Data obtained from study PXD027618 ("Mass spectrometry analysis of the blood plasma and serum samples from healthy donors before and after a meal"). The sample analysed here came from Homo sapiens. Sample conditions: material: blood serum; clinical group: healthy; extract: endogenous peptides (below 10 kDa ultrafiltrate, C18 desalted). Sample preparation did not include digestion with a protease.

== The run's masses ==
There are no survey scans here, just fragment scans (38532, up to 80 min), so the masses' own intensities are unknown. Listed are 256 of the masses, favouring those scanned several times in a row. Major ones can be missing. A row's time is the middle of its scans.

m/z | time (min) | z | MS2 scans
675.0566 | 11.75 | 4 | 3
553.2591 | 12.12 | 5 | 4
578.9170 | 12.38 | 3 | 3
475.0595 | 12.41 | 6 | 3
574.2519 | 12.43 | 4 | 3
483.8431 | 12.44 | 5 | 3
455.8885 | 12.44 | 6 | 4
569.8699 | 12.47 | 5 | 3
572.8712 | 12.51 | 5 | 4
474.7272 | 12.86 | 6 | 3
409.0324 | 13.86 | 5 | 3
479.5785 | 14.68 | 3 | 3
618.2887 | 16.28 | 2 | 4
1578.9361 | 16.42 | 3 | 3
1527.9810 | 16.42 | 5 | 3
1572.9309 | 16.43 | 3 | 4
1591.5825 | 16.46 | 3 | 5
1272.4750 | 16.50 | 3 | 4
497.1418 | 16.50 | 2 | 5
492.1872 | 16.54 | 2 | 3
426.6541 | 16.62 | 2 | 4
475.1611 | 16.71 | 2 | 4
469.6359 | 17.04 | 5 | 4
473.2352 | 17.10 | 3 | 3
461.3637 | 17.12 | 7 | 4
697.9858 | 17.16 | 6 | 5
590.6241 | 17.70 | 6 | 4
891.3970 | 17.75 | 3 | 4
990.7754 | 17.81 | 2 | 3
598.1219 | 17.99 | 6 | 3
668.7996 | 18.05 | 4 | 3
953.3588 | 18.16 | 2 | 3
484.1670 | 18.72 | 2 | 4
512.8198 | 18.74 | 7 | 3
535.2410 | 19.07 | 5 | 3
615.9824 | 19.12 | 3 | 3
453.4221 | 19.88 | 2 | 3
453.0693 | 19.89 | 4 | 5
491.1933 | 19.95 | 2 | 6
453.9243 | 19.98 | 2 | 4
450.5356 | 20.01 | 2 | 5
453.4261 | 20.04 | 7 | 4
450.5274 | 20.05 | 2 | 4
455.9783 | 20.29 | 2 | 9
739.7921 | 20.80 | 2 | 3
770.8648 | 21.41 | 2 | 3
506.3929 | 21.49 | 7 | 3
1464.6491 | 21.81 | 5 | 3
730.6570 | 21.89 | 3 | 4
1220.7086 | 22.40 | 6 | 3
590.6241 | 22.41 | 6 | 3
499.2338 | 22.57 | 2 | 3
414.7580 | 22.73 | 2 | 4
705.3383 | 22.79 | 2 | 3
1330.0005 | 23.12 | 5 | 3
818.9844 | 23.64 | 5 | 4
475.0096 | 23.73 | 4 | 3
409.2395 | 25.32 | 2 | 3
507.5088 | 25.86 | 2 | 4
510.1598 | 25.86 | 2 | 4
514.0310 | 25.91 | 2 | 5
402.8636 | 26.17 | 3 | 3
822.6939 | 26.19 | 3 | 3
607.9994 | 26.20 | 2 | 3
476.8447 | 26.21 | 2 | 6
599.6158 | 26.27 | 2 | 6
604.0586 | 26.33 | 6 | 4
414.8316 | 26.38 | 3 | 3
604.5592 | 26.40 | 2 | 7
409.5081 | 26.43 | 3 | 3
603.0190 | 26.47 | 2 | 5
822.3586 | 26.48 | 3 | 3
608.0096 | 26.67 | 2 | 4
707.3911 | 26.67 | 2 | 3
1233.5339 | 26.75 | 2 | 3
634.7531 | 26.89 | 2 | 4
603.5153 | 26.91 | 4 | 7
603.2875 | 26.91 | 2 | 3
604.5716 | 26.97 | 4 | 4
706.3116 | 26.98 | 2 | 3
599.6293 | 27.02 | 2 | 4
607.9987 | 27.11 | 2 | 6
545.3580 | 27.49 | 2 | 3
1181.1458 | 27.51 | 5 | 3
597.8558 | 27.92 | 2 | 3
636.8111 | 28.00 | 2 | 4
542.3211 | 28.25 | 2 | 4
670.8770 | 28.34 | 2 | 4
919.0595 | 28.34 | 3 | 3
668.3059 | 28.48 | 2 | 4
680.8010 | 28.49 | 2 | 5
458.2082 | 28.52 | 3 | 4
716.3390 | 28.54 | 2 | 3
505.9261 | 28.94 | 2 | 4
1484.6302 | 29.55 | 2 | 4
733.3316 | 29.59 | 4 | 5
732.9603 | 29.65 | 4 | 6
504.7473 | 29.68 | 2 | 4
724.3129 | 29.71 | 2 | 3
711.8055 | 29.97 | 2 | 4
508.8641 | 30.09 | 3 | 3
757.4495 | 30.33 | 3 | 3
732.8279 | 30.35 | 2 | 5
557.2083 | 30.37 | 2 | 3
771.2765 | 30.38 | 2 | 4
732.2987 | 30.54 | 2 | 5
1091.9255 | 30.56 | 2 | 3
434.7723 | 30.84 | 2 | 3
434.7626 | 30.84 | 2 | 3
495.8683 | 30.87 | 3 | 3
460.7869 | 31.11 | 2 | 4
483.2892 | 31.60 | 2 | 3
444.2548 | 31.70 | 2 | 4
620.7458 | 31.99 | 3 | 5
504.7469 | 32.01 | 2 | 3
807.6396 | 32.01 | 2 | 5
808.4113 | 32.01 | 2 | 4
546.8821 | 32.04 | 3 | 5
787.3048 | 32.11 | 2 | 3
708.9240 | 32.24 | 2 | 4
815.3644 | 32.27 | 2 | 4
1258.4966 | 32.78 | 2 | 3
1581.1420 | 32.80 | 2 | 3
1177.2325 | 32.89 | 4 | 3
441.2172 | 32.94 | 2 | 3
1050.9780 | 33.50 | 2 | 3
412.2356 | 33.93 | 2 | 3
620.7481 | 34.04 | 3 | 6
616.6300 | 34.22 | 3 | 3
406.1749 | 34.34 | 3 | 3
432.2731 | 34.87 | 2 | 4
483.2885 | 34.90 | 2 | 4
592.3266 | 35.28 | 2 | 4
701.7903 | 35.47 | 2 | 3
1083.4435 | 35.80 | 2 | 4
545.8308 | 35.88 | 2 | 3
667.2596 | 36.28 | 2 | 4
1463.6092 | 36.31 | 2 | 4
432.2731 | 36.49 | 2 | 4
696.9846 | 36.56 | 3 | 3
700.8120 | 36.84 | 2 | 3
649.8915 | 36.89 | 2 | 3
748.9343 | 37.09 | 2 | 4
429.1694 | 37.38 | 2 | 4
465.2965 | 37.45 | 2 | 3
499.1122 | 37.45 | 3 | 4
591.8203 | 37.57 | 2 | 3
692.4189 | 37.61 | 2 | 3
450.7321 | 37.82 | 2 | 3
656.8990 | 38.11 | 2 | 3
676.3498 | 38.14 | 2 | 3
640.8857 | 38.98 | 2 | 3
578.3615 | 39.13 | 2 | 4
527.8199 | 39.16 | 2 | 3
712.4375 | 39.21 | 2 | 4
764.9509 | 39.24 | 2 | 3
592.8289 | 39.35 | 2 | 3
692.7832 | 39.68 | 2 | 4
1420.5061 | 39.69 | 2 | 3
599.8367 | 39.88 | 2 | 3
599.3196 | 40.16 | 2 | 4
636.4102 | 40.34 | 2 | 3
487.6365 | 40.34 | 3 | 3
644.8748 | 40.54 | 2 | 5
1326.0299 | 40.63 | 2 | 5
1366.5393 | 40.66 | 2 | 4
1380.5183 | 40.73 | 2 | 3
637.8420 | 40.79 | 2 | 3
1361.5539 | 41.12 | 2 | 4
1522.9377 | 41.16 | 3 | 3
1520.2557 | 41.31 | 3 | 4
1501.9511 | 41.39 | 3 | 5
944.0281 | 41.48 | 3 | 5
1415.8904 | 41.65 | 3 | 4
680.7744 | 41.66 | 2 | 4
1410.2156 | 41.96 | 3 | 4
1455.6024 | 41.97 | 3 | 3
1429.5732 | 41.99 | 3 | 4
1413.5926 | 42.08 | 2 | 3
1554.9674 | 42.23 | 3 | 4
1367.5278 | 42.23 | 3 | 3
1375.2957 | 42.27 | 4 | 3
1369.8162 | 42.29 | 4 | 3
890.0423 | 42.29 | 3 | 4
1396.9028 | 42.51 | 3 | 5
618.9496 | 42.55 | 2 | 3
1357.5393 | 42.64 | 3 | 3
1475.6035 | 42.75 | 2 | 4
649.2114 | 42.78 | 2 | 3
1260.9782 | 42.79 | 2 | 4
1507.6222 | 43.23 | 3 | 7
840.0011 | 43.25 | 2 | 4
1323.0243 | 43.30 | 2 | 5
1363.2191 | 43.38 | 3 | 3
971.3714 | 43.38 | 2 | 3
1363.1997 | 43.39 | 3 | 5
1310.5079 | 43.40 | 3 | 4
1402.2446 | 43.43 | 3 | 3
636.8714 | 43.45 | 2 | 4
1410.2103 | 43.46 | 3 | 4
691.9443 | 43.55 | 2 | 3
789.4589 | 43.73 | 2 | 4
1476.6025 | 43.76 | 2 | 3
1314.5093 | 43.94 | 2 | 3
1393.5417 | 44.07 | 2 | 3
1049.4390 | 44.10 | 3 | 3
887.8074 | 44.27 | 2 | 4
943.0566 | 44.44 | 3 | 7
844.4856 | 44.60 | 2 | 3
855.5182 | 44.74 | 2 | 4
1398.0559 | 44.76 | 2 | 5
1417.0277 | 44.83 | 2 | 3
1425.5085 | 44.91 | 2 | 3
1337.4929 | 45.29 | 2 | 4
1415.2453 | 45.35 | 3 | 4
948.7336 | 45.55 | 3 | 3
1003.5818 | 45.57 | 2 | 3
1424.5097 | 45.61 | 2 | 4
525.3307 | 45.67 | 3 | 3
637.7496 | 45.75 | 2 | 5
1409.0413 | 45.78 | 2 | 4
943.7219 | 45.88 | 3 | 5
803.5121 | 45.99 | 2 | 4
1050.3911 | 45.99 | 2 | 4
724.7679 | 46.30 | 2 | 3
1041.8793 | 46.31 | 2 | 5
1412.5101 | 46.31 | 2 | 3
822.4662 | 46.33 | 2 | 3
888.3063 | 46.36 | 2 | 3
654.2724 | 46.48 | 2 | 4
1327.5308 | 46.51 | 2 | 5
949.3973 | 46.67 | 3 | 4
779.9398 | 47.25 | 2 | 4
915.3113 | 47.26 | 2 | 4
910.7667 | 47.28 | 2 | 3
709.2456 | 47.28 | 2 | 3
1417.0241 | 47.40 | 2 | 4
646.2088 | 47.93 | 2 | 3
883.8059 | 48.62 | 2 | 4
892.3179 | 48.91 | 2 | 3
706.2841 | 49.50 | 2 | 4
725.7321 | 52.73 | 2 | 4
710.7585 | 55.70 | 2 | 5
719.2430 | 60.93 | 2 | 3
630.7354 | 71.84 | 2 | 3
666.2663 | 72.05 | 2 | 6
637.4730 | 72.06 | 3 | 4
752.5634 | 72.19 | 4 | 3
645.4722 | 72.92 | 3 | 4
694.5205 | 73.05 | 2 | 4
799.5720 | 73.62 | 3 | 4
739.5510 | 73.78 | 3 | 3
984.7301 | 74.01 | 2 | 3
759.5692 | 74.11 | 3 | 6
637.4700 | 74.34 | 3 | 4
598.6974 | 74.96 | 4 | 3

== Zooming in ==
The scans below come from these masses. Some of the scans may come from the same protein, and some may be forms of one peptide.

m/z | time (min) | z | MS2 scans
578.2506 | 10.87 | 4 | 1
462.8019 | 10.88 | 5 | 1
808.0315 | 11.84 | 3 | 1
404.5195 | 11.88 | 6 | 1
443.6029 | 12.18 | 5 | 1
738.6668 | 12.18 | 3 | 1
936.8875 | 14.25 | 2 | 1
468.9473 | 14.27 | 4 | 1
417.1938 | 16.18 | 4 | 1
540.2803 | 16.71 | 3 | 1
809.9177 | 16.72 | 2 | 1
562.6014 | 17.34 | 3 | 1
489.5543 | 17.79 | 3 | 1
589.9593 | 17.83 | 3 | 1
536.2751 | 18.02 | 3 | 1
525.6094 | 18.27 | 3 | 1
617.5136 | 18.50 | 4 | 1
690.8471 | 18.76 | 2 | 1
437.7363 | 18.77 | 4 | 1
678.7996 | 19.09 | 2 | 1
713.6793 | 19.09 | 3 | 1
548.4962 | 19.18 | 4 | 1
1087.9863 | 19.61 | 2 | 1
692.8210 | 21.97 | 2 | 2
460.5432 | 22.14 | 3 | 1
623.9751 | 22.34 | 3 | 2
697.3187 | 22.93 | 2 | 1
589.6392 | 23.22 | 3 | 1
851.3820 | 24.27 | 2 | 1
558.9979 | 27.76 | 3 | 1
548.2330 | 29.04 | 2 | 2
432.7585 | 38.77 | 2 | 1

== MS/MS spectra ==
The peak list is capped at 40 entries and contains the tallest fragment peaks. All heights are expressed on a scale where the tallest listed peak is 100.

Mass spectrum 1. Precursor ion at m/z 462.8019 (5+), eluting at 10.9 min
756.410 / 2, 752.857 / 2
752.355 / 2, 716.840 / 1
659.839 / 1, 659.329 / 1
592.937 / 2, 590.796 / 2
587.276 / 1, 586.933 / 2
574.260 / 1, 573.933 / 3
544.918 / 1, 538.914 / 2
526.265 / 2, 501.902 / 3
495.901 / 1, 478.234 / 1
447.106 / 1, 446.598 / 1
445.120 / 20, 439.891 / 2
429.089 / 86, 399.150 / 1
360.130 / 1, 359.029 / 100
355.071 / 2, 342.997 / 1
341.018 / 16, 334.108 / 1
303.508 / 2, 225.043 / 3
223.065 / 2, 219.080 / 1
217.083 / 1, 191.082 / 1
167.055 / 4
Proposed sequence: M[+15.9949]ADEAGSEADHEGTHSTKRGHA
ID confidence: 0.90
Fragment ions: 191.082: a(2), 219.080: b(2), 334.108: b(3), 399.150: b(4)-64, 439.891: y(12)^3+, 478.234: y(13)^3+, 501.902: y(14)^3+, 526.265: y(10)^2+, 544.918: y(15)^3+, 573.933: y(16)^3+, 590.796: y(11)^2+, 592.937: y(17)^3+, 659.329: y(12)^2+, 716.840: y(13)^2+, 752.355: y(14)^2+, 752.857: y(14)^2+ 13C, 756.410: y(7)

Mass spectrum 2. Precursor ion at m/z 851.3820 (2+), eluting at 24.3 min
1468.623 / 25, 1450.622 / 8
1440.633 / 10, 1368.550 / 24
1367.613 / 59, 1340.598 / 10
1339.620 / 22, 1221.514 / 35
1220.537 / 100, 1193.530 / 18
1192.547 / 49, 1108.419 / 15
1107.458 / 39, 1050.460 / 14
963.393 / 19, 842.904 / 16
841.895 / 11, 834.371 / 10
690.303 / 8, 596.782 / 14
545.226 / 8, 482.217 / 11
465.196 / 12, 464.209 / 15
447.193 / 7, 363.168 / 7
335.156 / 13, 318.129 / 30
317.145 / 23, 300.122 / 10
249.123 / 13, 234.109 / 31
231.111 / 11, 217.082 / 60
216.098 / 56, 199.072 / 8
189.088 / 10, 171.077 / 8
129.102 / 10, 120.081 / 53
Proposed sequence: SETESRGSESGIFTNT
ID confidence: 0.99
Fragment ions: 120.081: imm. F, 189.088: a(2), 199.072: b(2)-18, 216.098: y(2)-18, 217.082: b(2), 231.111: int FT-18, 234.109: y(2), 249.123: int FT, 300.122: b(3)-18, 317.145: y(3)-18, 318.129: b(3), 335.156: y(3), 363.168: int FTN, 464.209: y(4)-18, 465.196: y(4)-17, 482.217: y(4), 545.226: b(11)-18^2+, 690.303: b(6), 834.371: b(8), 963.393: b(9), 1107.458: b(11), 1192.547: a(12), 1220.537: b(12), 1339.620: a(13), 1367.613: b(13), 1450.622: b(14)-18

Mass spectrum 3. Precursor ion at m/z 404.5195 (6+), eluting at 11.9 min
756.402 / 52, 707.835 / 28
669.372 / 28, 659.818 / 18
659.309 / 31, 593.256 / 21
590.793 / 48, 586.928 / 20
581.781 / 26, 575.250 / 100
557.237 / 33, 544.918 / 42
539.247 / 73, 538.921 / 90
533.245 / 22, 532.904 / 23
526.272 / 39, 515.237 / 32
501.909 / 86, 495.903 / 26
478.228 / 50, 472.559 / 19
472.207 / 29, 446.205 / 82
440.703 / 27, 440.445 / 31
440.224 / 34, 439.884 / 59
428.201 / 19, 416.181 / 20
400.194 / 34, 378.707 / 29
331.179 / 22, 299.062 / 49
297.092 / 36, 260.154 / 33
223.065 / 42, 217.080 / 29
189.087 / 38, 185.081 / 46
Compared with scan 1, the neutral mass is about 112.10 Da heavier. Recurring here: scan 1's y(7), y(10)^2+, y(11)^2+, y(12)^3+, y(13)^3+, y(14)^3+ and y(15)^3+. Moved by the same mass: scan 1's b(2) to 331.179 (b(3) here), b(3) to 446.205 (b(4) here).
Proposed sequence: KMADEAGSEADHEGTHSTKRGHA
ID confidence: 0.99
Fragment ions: 189.087: int ST, 217.080: int SE, 331.179: b(3), 378.707: y(7)^2+, 439.884: y(12)^3+, 446.205: b(4), 478.228: y(13)^3+, 501.909: y(14)^3+, 526.272: y(10)^2+, 544.918: y(15)^3+, 557.237: b(5)-18, 575.250: b(5), 590.793: y(11)^2+, 669.372: y(6), 707.835: y(13)-18^2+, 756.402: y(7)

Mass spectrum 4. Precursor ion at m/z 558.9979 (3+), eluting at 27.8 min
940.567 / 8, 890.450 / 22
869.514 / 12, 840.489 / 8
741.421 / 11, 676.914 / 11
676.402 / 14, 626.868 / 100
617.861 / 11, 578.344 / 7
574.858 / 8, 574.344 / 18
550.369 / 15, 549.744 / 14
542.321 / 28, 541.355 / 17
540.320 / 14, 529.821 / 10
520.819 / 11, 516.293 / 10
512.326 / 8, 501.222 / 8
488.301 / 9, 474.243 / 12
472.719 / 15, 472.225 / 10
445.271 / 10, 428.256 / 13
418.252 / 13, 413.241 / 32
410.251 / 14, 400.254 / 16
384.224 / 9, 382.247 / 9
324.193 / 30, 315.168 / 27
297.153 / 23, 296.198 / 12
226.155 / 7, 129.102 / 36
Proposed sequence: [-17.0265]-QLVVPSKAKAEKPPLS
ID confidence: 0.90
Fragment ions: 296.198: a(3), 324.193: b(3), 384.224: int PSKA, 413.241: y(4), 512.326: int PSKAK, 578.344: y(11)^2+, 617.861: y(12)-18^2+, 626.868: y(12)^2+, 676.402: y(13)^2+, 741.421: y(7), 869.514: y(8)

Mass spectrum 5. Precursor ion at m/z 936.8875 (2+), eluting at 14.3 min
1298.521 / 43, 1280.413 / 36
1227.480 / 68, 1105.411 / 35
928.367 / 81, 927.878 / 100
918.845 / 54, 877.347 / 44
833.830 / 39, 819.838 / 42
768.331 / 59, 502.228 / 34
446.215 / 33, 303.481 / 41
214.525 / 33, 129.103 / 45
Proposed sequence: KMADEAGSEADHEGTHST
ID confidence: 0.90
Fragment ions: 446.215: b(4), 502.228: y(5), 768.331: y(7), 833.830: b(16)^2+, 877.347: b(17)^2+, 927.878: prec-18^2+, 928.367: prec-17^2+, 1227.480: y(12), 1298.521: y(13)

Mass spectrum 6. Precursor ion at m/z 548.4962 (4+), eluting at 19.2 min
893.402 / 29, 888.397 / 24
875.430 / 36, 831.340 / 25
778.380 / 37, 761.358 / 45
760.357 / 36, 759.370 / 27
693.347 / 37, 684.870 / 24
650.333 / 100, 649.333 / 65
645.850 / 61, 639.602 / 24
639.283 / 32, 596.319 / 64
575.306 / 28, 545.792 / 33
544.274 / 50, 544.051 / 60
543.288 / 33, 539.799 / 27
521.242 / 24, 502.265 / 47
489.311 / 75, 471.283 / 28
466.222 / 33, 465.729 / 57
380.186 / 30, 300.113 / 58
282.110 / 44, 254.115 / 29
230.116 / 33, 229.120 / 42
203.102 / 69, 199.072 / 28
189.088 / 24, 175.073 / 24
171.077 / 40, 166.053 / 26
Proposed sequence: SSTSYNRGDSTFESKSYKM[+15.9949]
ID confidence: 0.90
Fragment ions: 166.053: y(1), 175.073: b(2), 380.186: y(6)^2+, 639.283: y(16)^3+, 759.370: y(6), 888.397: y(7)

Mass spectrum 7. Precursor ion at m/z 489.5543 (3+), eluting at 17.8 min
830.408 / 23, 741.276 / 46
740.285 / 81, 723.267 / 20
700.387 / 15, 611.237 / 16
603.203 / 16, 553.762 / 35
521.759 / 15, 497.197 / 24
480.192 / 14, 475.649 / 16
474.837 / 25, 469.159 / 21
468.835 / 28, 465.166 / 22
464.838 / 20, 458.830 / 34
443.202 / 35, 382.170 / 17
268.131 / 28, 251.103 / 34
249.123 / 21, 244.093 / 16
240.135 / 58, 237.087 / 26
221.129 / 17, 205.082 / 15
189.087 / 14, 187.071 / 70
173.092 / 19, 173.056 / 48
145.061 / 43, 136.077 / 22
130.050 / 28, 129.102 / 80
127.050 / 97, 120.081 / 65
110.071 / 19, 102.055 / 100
Proposed sequence: GDSTFESKSYKM[+15.9949]A
ID confidence: 0.90
Fragment ions: 102.055: imm. E, 120.081: imm. F, 136.077: imm. Y, 145.061: a(2), 173.056: b(2), 173.092: y(2)-64, 237.087: y(2), 553.762: y(9)^2+, 830.408: y(7)

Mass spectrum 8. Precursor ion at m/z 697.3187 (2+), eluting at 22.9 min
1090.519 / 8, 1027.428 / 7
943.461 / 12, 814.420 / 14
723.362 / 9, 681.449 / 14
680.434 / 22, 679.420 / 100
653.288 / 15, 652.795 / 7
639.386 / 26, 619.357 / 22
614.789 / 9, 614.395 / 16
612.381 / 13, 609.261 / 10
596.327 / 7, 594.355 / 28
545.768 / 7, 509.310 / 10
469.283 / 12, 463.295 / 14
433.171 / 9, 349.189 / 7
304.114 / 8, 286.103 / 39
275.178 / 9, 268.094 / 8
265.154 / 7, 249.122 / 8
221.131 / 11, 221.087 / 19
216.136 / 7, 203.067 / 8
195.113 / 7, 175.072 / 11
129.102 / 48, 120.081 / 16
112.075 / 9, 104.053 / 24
Proposed sequence: DSTFESKSYKMA
ID confidence: 0.99
Fragment ions: 104.053: imm. M, 120.081: imm. F, 175.072: a(2), 203.067: b(2), 286.103: b(3)-18, 304.114: b(3), 349.189: y(3), 433.171: b(4)-18, 545.768: y(9)^2+, 652.795: b(11)^2+, 814.420: y(7), 943.461: y(8), 1027.428: b(9)-18, 1090.519: y(9)

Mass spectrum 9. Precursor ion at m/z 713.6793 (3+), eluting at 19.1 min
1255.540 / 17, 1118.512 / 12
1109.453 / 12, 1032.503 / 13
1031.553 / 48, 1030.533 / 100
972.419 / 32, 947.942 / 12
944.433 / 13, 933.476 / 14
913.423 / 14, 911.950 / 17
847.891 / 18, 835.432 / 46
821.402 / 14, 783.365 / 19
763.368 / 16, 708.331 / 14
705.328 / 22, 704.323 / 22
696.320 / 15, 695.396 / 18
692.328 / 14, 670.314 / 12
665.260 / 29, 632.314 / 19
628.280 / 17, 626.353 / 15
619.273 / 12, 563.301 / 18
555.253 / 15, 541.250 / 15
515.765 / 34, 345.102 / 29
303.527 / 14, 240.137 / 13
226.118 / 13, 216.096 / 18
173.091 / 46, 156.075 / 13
Proposed sequence: TNTKESSSHHPGIAEFPSRG
ID confidence: 0.99
Fragment ions: 216.096: b(2), 515.765: y(10)^2+, 555.253: b(10)^2+, 563.301: y(5), 692.328: y(6), 763.368: y(7), 783.365: y(15)^2+, 847.891: y(16)^2+, 911.950: y(17)^2+, 933.476: y(9), 944.433: a(9), 972.419: b(9), 1030.533: y(10), 1032.503: b(19)^2+

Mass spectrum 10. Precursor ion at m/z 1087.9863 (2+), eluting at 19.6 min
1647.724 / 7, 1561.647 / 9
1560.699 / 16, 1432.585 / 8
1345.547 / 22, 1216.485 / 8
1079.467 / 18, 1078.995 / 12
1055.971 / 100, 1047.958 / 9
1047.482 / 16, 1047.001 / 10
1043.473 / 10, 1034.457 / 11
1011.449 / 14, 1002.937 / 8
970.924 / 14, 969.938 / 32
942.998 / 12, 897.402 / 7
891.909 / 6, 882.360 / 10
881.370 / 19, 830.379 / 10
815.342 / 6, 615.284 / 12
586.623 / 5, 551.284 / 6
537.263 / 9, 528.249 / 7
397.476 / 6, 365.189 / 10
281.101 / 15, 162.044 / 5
Proposed sequence: STSYNRGDSTFESKSYKM[+15.9949]A
ID confidence: 0.90
Fragment ions: 365.189: y(3), 528.249: y(4), 551.284: y(5)-64, 615.284: y(5), 881.370: b(8), 897.402: b(16)-17^2+, 969.938: b(17)^2+, 1034.457: b(18)-18^2+, 1043.473: b(18)^2+, 1078.995: prec-18^2+, 1079.467: prec-17^2+, 1345.547: b(12), 1432.585: b(13), 1560.699: b(14), 1647.724: b(15)

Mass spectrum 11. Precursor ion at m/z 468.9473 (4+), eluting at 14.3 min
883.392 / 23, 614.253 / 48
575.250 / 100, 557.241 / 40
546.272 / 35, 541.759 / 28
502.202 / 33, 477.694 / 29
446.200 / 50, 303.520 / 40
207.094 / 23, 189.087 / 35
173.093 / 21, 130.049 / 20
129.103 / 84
Relative to scan 3, this peptide measures about 549.31 Da lighter. The peaks in common include scan 3's b(4) and b(5). Moved by the same mass: that scan's y(7) to 207.094 (y(2) here).
Proposed sequence: KMADEAGSEADHEGTHST
ID confidence: 0.90
Fragment ions: 189.087: y(2)-18, 207.094: y(2), 446.200: b(4), 477.694: y(9)^2+, 557.241: b(5)-18, 575.250: b(5), 614.253: y(12)^2+

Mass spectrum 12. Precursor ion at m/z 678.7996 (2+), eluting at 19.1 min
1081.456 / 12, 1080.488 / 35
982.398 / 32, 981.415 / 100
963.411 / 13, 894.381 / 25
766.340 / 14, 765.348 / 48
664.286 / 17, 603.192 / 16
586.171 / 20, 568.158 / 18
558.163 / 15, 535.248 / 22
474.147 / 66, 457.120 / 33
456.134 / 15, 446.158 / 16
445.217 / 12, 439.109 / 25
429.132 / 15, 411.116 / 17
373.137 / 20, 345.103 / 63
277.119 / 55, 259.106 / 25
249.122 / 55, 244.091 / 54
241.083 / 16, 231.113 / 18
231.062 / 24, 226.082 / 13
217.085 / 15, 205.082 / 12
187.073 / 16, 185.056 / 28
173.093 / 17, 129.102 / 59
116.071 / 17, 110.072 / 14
Proposed sequence: EFVSETESRGSE
ID confidence: 0.98
Fragment ions: 217.085: y(2)-18, 249.122: a(2), 259.106: b(2)-18, 277.119: b(2), 535.248: y(5), 664.286: y(6), 894.381: y(8), 963.411: y(9)-18, 981.415: y(9), 1080.488: y(10)

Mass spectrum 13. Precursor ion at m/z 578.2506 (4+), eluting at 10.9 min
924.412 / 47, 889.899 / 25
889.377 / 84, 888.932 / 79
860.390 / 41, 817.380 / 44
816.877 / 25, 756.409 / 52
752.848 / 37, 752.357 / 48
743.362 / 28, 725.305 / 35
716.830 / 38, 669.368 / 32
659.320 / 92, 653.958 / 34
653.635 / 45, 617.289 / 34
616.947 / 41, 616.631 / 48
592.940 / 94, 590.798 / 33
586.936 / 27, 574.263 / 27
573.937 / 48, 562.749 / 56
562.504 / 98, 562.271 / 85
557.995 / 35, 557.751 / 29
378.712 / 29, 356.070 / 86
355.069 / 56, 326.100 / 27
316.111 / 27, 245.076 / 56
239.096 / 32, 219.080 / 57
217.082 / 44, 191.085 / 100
The same neutral mass as scan 1, at another charge and at about the same time. Shared peaks include scan 1's b(2), y(7), y(11)^2+, y(12)^2+, y(13)^2+, y(14)^2+, y(16)^3+ and y(17)^3+.
Proposed sequence: M[+15.9949]ADEAGSEADHEGTHSTKRGHA
ID confidence: 0.99
Fragment ions: 191.085: a(2), 219.080: b(2), 316.111: int ADE, 378.712: y(7)^2+, 573.937: y(16)^3+, 590.798: y(11)^2+, 592.940: y(17)^3+, 659.320: y(12)^2+, 669.368: y(6), 716.830: y(13)^2+, 743.362: y(14)-18^2+, 752.357: y(14)^2+, 756.409: y(7), 816.877: y(15)^2+, 817.380: y(15)^2+ 13C, 860.390: y(16)^2+, 924.412: y(18)^2+

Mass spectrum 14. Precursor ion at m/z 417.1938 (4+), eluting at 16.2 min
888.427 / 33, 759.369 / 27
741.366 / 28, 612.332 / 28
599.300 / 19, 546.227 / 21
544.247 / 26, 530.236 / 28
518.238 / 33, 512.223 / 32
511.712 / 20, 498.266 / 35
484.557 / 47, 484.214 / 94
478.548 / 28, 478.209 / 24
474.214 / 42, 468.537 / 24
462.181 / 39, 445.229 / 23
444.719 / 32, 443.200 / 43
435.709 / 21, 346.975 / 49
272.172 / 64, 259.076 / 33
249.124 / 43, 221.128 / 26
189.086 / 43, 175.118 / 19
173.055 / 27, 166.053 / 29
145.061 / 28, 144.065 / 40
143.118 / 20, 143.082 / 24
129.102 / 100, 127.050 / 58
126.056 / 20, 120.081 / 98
Proposed sequence: NRGDSTFESKSYKM[+15.9949]
ID confidence: 0.99
Fragment ions: 120.081: imm. F, 166.053: y(1), 435.709: y(7)-18^2+, 443.200: b(4), 444.719: y(7)^2+, 512.223: b(5)-18, 518.238: y(8)^2+, 530.236: b(5), 544.247: y(4), 741.366: y(6)-18, 759.369: y(6), 888.427: y(7)

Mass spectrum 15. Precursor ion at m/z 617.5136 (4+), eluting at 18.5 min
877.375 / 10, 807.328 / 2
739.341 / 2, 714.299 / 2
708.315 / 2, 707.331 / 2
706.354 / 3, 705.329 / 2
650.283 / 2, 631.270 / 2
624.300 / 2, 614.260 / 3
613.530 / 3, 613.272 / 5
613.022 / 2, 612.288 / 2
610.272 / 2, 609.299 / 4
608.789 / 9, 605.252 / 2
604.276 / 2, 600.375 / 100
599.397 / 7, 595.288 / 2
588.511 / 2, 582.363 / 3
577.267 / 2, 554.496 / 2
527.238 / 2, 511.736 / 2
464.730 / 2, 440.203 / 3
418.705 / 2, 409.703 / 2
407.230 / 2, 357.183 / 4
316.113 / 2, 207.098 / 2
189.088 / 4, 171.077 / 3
Proposed sequence: ESKSYKMADEAGSEADHEGTHST
ID confidence: 0.60
Competing matches: none of these, 0.40
Fragment ions: 189.088: a(2), 207.098: y(2), 418.705: b(7)-18^2+, 511.736: b(9)-18^2+, 577.267: b(5)-18, 595.288: b(5), 605.252: y(12)-18^2+, 613.022: prec-18^4+, 613.272: prec-17^4+, 614.260: y(12)^2+, 631.270: y(6), 706.354: b(6)-17, 714.299: y(14)^2+, 807.328: y(16)^2+

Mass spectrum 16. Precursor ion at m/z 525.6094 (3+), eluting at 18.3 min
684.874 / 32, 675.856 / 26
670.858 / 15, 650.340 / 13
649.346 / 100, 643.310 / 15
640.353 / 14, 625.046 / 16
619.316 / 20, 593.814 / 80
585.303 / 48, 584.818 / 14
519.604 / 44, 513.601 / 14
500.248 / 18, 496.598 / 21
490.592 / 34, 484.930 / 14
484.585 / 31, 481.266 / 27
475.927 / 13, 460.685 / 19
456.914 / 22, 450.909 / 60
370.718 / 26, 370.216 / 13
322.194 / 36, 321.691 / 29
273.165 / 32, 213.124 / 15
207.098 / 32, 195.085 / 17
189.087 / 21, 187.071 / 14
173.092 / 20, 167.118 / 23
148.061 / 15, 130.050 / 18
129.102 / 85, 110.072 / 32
Proposed sequence: ERDLERAEVAKATS
ID confidence: 0.90
Fragment ions: 189.087: y(2)-18, 207.098: y(2), 500.248: b(8)^2+, 519.604: prec-18^3+, 585.303: b(10)^2+, 640.353: b(11)-18^2+, 643.310: b(5), 649.346: b(11)^2+, 675.856: b(12)-18^2+, 684.874: b(12)^2+

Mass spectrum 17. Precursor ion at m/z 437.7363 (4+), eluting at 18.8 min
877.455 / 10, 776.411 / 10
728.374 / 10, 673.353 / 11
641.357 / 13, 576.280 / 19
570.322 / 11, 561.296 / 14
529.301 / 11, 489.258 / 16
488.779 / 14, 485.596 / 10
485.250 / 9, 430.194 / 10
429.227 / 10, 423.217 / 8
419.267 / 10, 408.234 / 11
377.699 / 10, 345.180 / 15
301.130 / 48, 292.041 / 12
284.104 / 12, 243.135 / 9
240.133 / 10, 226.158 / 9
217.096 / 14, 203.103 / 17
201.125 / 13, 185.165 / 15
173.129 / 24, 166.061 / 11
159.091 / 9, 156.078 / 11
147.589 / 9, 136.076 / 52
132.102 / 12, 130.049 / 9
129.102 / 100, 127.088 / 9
Proposed sequence: YHTEKLVTSKGDKEL
ID confidence: 0.90
Fragment ions: 132.102: y(1), 136.076: imm. Y, 243.135: y(2)-18, 301.130: b(2), 377.699: b(6)-18^2+, 430.194: int GDKE, 488.779: y(9)^2+, 561.296: y(5), 776.411: y(7), 877.455: y(8)

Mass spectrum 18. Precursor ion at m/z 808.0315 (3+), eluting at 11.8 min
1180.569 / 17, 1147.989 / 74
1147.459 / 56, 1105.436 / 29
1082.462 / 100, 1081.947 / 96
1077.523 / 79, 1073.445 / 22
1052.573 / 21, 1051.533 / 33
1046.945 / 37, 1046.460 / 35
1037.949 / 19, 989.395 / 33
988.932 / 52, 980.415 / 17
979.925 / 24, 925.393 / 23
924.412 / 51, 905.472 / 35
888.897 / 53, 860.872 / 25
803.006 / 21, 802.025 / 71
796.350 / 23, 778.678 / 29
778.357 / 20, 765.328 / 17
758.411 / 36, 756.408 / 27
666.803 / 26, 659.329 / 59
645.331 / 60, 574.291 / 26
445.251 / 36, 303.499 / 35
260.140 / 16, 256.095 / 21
Relative to scan 13, the neutral mass is about 112.10 Da heavier. Shared peaks include that scan's y(7), y(12)^2+ and y(18)^2+.
Proposed sequence: KMADEAGSEADHEGTHSTKRGHA
ID confidence: 0.90
Fragment ions: 260.140: b(2), 659.329: y(12)^2+, 756.408: y(7), 765.328: y(22)^3+, 802.025: prec-18^3+, 888.897: y(17)^2+, 924.412: y(18)^2+, 979.925: y(19)-18^2+, 980.415: y(19)-17^2+, 988.932: y(19)^2+, 1037.949: y(20)-17^2+, 1046.460: y(20)^2+, 1051.533: y(10), 1073.445: y(21)-17^2+, 1081.947: y(21)^2+, 1105.436: b(11), 1180.569: y(11)

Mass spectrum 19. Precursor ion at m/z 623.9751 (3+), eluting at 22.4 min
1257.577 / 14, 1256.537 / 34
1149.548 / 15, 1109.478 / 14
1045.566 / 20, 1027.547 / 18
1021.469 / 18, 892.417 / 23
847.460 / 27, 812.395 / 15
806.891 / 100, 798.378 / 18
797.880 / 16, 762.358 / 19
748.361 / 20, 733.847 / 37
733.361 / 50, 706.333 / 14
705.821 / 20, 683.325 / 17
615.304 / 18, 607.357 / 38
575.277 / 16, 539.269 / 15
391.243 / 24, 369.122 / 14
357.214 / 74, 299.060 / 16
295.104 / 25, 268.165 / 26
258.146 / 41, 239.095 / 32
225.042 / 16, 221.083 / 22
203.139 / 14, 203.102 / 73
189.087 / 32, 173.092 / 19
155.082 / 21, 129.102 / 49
Proposed sequence: SGIFTNTKESSSHHPGIA
ID confidence: 0.90
Fragment ions: 203.139: y(2), 258.146: b(3), 268.165: int PGI, 357.214: y(4), 575.277: y(11)^2+, 733.361: y(14)^2+, 748.361: b(14)-18^2+, 797.880: y(15)-18^2+, 798.378: y(15)-17^2+, 806.891: y(15)^2+, 892.417: y(9), 1021.469: y(10), 1149.548: y(11)

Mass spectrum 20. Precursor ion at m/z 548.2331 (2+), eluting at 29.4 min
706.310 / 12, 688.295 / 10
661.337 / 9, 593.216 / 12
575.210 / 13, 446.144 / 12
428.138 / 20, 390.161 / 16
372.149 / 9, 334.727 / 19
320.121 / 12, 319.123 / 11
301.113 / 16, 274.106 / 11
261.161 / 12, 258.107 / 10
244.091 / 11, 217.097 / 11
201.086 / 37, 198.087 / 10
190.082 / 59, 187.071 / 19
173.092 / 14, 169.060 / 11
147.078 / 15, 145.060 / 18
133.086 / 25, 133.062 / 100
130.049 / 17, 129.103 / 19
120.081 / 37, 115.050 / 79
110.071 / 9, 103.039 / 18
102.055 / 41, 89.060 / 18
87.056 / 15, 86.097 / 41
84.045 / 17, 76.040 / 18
Proposed sequence: SGEGDFLAEGGG
ID confidence: 0.99
Fragment ions: 76.040: y(1), 84.045: imm. E-18, 86.097: imm. L/I, 102.055: imm. E, 115.050: y(2)-18, 120.081: imm. F, 133.062: y(2), 145.060: b(2), 169.060: int GE-18, 173.092: int AE-28, 187.071: int GE, 190.082: y(3), 201.086: int AE, 244.091: int GEG, 258.107: int AEG, 261.161: int FL, 274.106: b(3), 301.113: y(4)-18, 319.123: y(4), 320.121: int GDF, 372.149: y(5)-18, 390.161: y(5), 428.138: b(5)-18, 446.144: b(5), 575.210: b(6)-18, 593.216: b(6), 688.295: b(7)-18, 706.310: b(7)

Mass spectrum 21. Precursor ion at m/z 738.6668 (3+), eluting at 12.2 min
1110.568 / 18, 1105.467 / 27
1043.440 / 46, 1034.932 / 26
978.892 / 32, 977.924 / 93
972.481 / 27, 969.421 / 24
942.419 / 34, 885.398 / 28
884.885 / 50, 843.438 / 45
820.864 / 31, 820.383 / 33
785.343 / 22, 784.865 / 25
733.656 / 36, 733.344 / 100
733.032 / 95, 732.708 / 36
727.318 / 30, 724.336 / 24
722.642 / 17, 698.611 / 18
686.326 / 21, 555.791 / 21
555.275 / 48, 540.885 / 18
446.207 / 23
Compared with scan 18, the neutral mass is about 208.09 Da lighter. Moved by the same mass, divided by the ion's charge: scan 18's y(10) to 843.438 (y(8) here), y(11) to 972.481 (y(9) here), y(12)^2+ to 555.275 (y(10)^2+ here), y(17)^2+ to 784.865 (y(15)^2+ here), y(18)^2+ to 820.383 (y(16)^2+ here).
Proposed sequence: KMADEAGSEADHEGTHSTKRG
ID confidence: 0.90
Fragment ions: 446.207: b(4), 555.275: y(10)^2+, 784.865: y(15)^2+, 820.383: y(16)^2+, 843.438: y(8), 884.885: y(17)^2+, 942.419: y(18)^2+, 969.421: y(19)-17^2+, 972.481: y(9), 977.924: y(19)^2+, 1034.932: y(20)-17^2+, 1043.440: y(20)^2+, 1105.467: b(11)

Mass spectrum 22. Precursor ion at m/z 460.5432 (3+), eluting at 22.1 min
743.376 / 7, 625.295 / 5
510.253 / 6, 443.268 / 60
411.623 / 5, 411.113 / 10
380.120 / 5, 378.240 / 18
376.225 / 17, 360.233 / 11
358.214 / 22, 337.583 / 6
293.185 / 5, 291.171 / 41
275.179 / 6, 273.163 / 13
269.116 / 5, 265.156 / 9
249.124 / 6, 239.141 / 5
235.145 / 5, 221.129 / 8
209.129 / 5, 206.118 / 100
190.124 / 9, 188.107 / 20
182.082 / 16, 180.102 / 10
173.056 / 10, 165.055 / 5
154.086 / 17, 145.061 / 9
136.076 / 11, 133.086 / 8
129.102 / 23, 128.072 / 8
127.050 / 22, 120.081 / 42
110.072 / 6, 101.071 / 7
Relative to scan 7, the neutral mass is about 87.03 Da lighter. The peaks in common include scan 7's b(2). Shifted by that mass, divided by the ion's charge: scan 7's y(7) to 743.376 (y(6) here), y(9)^2+ to 510.253 (y(8)^2+ here).
Proposed sequence: GDSTFESKSYKM
ID confidence: 0.90
Fragment ions: 120.081: imm. F, 136.076: imm. Y, 145.061: a(2), 173.056: b(2), 510.253: y(8)^2+, 743.376: y(6)

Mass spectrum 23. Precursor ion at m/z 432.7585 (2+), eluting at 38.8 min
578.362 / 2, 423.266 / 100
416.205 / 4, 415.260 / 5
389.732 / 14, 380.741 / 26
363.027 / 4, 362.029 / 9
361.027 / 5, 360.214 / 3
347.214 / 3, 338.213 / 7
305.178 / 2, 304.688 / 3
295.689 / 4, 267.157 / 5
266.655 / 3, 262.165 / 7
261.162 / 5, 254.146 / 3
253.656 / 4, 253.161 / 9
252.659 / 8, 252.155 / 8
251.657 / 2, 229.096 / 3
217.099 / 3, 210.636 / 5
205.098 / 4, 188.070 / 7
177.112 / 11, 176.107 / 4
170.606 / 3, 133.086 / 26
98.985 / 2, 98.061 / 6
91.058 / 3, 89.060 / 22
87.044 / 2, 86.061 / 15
Proposed sequence: no confident match

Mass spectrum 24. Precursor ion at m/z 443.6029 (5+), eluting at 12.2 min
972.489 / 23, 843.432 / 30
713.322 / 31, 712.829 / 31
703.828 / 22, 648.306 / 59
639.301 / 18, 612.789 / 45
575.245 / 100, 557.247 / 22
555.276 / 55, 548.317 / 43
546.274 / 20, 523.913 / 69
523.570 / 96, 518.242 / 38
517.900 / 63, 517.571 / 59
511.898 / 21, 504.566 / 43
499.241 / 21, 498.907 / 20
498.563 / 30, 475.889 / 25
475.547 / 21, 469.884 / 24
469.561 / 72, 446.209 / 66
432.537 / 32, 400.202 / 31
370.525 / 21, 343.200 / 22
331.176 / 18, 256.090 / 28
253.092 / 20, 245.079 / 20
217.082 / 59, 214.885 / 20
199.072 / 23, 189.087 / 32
The same neutral mass as scan 21, at another charge and at about the same time. Shared peaks include that scan's b(4), y(8), y(9) and y(10)^2+.
Proposed sequence: KMADEAGSEADHEGTHSTKRG
ID confidence: 0.99
Fragment ions: 189.087: int ST, 199.072: int SE-18, 217.082: int SE, 253.092: int DH, 331.176: b(3), 370.525: y(10)^3+, 432.537: y(12)^3+, 446.209: b(4), 475.547: y(13)^3+, 504.566: y(14)^3+, 523.570: y(15)^3+, 546.274: y(10)-18^2+, 548.317: y(5), 555.276: y(10)^2+, 557.247: b(5)-18, 575.245: b(5), 612.789: y(11)^2+, 639.301: y(12)-18^2+, 648.306: y(12)^2+, 703.828: y(13)-18^2+, 712.829: y(13)^2+, 843.432: y(8), 972.489: y(9)

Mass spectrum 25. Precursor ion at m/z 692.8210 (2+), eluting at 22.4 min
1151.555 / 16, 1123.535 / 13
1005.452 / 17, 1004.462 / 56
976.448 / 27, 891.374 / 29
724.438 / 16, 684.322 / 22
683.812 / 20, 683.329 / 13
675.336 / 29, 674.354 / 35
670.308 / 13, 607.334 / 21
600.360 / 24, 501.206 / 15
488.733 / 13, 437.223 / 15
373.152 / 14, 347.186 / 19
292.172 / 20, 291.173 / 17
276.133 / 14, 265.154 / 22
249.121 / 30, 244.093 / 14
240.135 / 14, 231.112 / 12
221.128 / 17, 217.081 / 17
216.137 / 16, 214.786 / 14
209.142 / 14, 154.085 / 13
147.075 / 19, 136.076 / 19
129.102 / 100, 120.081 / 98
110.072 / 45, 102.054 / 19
Proposed sequence: TESRGSESGIFTN
ID confidence: 0.40
Competing matches: none of these, 0.60
Fragment ions: 102.054: imm. E, 120.081: imm. F, 217.081: y(2)-17, 683.812: prec-18^2+, 891.374: b(9), 1004.462: b(10), 1123.535: a(11), 1151.555: b(11)

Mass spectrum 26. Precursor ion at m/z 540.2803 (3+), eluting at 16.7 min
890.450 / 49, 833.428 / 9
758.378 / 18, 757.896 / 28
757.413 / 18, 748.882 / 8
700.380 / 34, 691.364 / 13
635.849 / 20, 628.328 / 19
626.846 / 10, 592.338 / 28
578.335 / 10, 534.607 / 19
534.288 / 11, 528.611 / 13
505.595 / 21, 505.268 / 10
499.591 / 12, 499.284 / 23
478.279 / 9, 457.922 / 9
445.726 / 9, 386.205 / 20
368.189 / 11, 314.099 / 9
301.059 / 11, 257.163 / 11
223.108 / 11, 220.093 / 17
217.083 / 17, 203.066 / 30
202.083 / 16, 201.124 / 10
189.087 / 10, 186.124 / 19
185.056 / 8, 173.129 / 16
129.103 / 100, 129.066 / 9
Proposed sequence: AGKELEKAKEVSENS
ID confidence: 0.99
Fragment ions: 129.066: b(2), 186.124: int GK, 189.087: int SE-28, 202.083: y(2)-18, 203.066: y(2)-17, 217.083: int SE, 220.093: y(2), 257.163: b(3), 368.189: b(4)-18, 386.205: b(4), 478.279: b(9)^2+, 499.284: b(5), 534.288: prec-18^3+, 534.607: prec-17^3+, 592.338: b(11)^2+, 626.846: b(12)-18^2+, 628.328: b(6), 635.849: b(12)^2+, 691.364: b(13)-18^2+, 700.380: b(13)^2+, 748.882: b(14)-17^2+

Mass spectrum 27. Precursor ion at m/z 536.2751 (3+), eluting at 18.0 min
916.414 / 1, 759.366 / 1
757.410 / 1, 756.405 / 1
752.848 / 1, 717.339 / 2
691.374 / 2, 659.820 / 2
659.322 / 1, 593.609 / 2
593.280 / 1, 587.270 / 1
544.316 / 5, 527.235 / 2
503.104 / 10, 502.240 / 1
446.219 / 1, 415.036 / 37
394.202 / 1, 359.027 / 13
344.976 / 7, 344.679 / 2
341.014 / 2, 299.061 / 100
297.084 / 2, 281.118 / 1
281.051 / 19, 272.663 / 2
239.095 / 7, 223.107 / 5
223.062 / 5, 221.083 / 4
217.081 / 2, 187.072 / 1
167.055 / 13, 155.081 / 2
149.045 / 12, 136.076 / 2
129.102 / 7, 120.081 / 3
Proposed sequence: SSHHPGIAEFPSRGK
ID confidence: 0.60
Competing matches: none of these, 0.40
Fragment ions: 120.081: imm. F, 129.102: y(1)-18, 272.663: y(5)^2+, 394.202: b(8)^2+, 544.316: y(5), 916.414: b(9)

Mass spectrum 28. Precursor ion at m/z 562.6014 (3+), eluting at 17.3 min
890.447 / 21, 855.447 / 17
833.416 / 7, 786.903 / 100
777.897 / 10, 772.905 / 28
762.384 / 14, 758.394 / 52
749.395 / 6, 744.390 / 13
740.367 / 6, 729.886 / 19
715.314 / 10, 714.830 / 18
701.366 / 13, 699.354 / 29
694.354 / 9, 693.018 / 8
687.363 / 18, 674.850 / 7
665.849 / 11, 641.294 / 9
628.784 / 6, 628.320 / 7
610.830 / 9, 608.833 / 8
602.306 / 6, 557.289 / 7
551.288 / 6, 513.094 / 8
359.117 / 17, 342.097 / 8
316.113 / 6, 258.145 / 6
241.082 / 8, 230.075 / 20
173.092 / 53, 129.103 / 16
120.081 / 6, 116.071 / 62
Relative to scan 19, the neutral mass is about 184.12 Da lighter. Recurring here: scan 19's b(3). Shifted by that mass, divided by the ion's charge: scan 19's y(4) to 173.092 (y(2) here), y(14)^2+ to 641.294 (y(12)^2+ here), y(15)^2+ to 714.830 (y(13)^2+ here).
Proposed sequence: SGIFTNTKESSSHHPG
ID confidence: 0.60
Competing matches: none of these, 0.40
Fragment ions: 120.081: imm. F, 173.092: y(2), 258.145: b(3), 641.294: y(12)^2+, 714.830: y(13)^2+

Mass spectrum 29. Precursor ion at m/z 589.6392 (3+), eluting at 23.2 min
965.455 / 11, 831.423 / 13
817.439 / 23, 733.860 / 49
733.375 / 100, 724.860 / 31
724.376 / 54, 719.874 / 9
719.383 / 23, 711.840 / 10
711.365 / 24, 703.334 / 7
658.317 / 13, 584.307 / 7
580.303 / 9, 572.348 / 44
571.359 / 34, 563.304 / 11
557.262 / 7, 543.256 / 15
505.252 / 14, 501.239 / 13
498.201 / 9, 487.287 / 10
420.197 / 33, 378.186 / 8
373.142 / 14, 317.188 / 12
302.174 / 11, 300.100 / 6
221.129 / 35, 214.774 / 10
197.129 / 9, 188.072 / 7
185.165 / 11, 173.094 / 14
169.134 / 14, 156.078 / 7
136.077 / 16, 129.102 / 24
Proposed sequence: GDRVETPVGERAPTPVS
ID confidence: 0.90
Fragment ions: 156.078: b(3)-18^2+, 302.174: y(3), 378.186: b(7)^2+, 557.262: b(5), 658.317: b(6), 711.365: y(14)-17^2+, 719.874: y(14)^2+, 724.376: b(14)-18^2+, 724.860: b(14)-17^2+, 733.375: b(14)^2+, 831.423: b(16)^2+

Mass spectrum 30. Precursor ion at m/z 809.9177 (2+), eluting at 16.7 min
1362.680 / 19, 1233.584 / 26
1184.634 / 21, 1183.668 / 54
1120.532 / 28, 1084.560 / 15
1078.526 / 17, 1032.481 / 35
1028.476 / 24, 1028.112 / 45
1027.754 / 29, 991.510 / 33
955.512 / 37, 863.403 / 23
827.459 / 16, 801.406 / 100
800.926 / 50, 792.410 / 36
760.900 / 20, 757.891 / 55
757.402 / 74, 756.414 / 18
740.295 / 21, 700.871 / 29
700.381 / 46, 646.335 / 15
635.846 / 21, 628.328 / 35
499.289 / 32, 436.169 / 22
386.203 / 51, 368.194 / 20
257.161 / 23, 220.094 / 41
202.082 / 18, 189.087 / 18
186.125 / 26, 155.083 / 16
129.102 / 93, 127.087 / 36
The same neutral mass as scan 26, in a different charge state and at about the same time. The peaks in common include that scan's b(3), b(4), b(5), b(6), b(12)^2+, b(13)^2+ and y(2).
Proposed sequence: AGKELEKAKEVSENS
ID confidence: 0.99
Fragment ions: 186.125: int GK, 202.082: y(2)-18, 220.094: y(2), 257.161: b(3), 368.194: b(4)-18, 386.203: b(4), 436.169: y(4), 499.289: b(5), 628.328: b(6), 635.846: b(12)^2+, 700.381: b(13)^2+, 756.414: b(7), 757.402: b(14)^2+, 800.926: prec-18^2+, 801.406: prec-17^2+, 827.459: b(8), 863.403: y(8), 991.510: y(9), 1120.532: y(10), 1183.668: b(11), 1362.680: y(12)

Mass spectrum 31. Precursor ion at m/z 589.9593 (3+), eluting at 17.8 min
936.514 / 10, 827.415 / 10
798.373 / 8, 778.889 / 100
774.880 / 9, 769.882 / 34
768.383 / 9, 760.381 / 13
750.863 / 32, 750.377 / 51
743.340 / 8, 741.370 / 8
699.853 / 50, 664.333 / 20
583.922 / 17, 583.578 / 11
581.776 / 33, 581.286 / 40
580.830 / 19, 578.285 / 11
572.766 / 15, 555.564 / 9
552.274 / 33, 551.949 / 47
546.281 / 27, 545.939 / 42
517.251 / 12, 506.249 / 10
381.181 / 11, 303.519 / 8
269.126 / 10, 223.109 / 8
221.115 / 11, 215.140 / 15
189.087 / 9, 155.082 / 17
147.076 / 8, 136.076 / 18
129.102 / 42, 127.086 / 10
Proposed sequence: GGPGTASRPSSSRSYVTT
ID confidence: 0.90
Fragment ions: 127.086: int GP-28, 136.076: imm. Y, 155.082: int GP, 221.115: y(2), 269.126: b(4), 551.949: y(16)^3+, 664.333: y(12)^2+, 699.853: y(13)^2+, 741.370: y(14)-18^2+, 750.377: y(14)^2+, 769.882: y(15)-18^2+, 778.889: y(15)^2+, 827.415: y(16)^2+

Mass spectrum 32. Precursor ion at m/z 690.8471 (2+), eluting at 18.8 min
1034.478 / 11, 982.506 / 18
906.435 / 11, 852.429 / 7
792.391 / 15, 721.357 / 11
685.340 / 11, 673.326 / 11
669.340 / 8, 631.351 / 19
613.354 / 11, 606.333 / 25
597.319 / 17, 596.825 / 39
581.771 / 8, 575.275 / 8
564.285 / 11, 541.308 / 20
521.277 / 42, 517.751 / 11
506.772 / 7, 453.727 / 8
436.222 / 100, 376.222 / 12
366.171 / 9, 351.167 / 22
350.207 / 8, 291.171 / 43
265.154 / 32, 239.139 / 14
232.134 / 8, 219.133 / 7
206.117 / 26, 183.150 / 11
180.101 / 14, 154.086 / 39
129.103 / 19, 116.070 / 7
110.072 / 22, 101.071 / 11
Proposed sequence: EVHVQQANQQLS
ID confidence: 0.90
Fragment ions: 101.071: imm. Q, 110.072: imm. H, 219.133: y(2), 366.171: b(3), 453.727: b(8)^2+, 517.751: b(9)^2+, 581.771: b(10)^2+, 721.357: b(6), 792.391: b(7), 906.435: b(8), 1034.478: b(9)

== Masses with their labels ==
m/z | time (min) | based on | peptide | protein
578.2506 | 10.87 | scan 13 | M[+15.9949]ADEAGSEADHEGTHSTKRGHA | FGA
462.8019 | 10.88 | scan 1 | M[+15.9949]ADEAGSEADHEGTHSTKRGHA | FGA
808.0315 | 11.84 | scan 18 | KMADEAGSEADHEGTHSTKRGHA | FGA
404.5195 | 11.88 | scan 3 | KMADEAGSEADHEGTHSTKRGHA | FGA
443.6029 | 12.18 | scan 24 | KMADEAGSEADHEGTHSTKRG | FGA
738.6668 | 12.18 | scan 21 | KMADEAGSEADHEGTHSTKRG | FGA
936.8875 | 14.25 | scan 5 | KMADEAGSEADHEGTHST | FGA
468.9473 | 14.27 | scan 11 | KMADEAGSEADHEGTHST | FGA
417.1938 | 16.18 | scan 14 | NRGDSTFESKSYKM[+15.9949] | FGA
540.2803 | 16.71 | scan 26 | AGKELEKAKEVSENS | CASS4
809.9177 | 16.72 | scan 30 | AGKELEKAKEVSENS | CASS4
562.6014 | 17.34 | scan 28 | SGIFTNTKESSSHHPG (uncertain) | FGA, if the peptide is right
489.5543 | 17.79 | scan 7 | GDSTFESKSYKM[+15.9949]A | FGA
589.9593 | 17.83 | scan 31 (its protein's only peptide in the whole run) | GGPGTASRPSSSRSYVTT | VIM (rests on one peptide)
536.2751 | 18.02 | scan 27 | SSHHPGIAEFPSRGK (uncertain) | FGA, if the peptide is right
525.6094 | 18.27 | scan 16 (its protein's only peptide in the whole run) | ERDLERAEVAKATS | CLIP1 (or a close relative) (rests on one peptide)
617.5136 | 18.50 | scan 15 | ESKSYKMADEAGSEADHEGTHST (uncertain) | FGA, if the peptide is right
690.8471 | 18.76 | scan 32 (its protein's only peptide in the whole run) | EVHVQQANQQLS | STX7 (rests on one peptide)
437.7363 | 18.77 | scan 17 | YHTEKLVTSKGDKEL | FGA
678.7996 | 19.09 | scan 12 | EFVSETESRGSE | FGA
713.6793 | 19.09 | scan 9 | TNTKESSSHHPGIAEFPSRG | FGA
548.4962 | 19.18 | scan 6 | SSTSYNRGDSTFESKSYKM[+15.9949] | FGA
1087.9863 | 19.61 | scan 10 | STSYNRGDSTFESKSYKM[+15.9949]A | FGA
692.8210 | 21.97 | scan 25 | TESRGSESGIFTN (only a guess) | FGA, if the peptide is right
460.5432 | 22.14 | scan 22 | GDSTFESKSYKM | FGA
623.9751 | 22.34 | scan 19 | SGIFTNTKESSSHHPGIA | FGA
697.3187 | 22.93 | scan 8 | DSTFESKSYKMA | FGA
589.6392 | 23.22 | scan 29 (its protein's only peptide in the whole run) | GDRVETPVGERAPTPVS | PLEKHO2 (rests on one peptide)
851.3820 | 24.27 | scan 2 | SETESRGSESGIFTNT | FGA
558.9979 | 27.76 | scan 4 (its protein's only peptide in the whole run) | [-17.0265]-QLVVPSKAKAEKPPLS | TSC22D4 (rests on one peptide)
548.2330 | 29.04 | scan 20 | SGEGDFLAEGGG | FGA
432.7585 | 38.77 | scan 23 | unknown | -

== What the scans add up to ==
- Scans 1, 2, 3, 5, 6, 7, 8, 9, 10, 11, 12, 13, 14, 17, 18, 19, 20, 21, 22 and 24: 16 peptides of Fibrinogen alpha chain (FGA, P02671). These scans cover residues 22-33, 428-442, 539-574 and 585-624 of its 866 residues. Scans 15, 25, 27 and 28 may belong here too.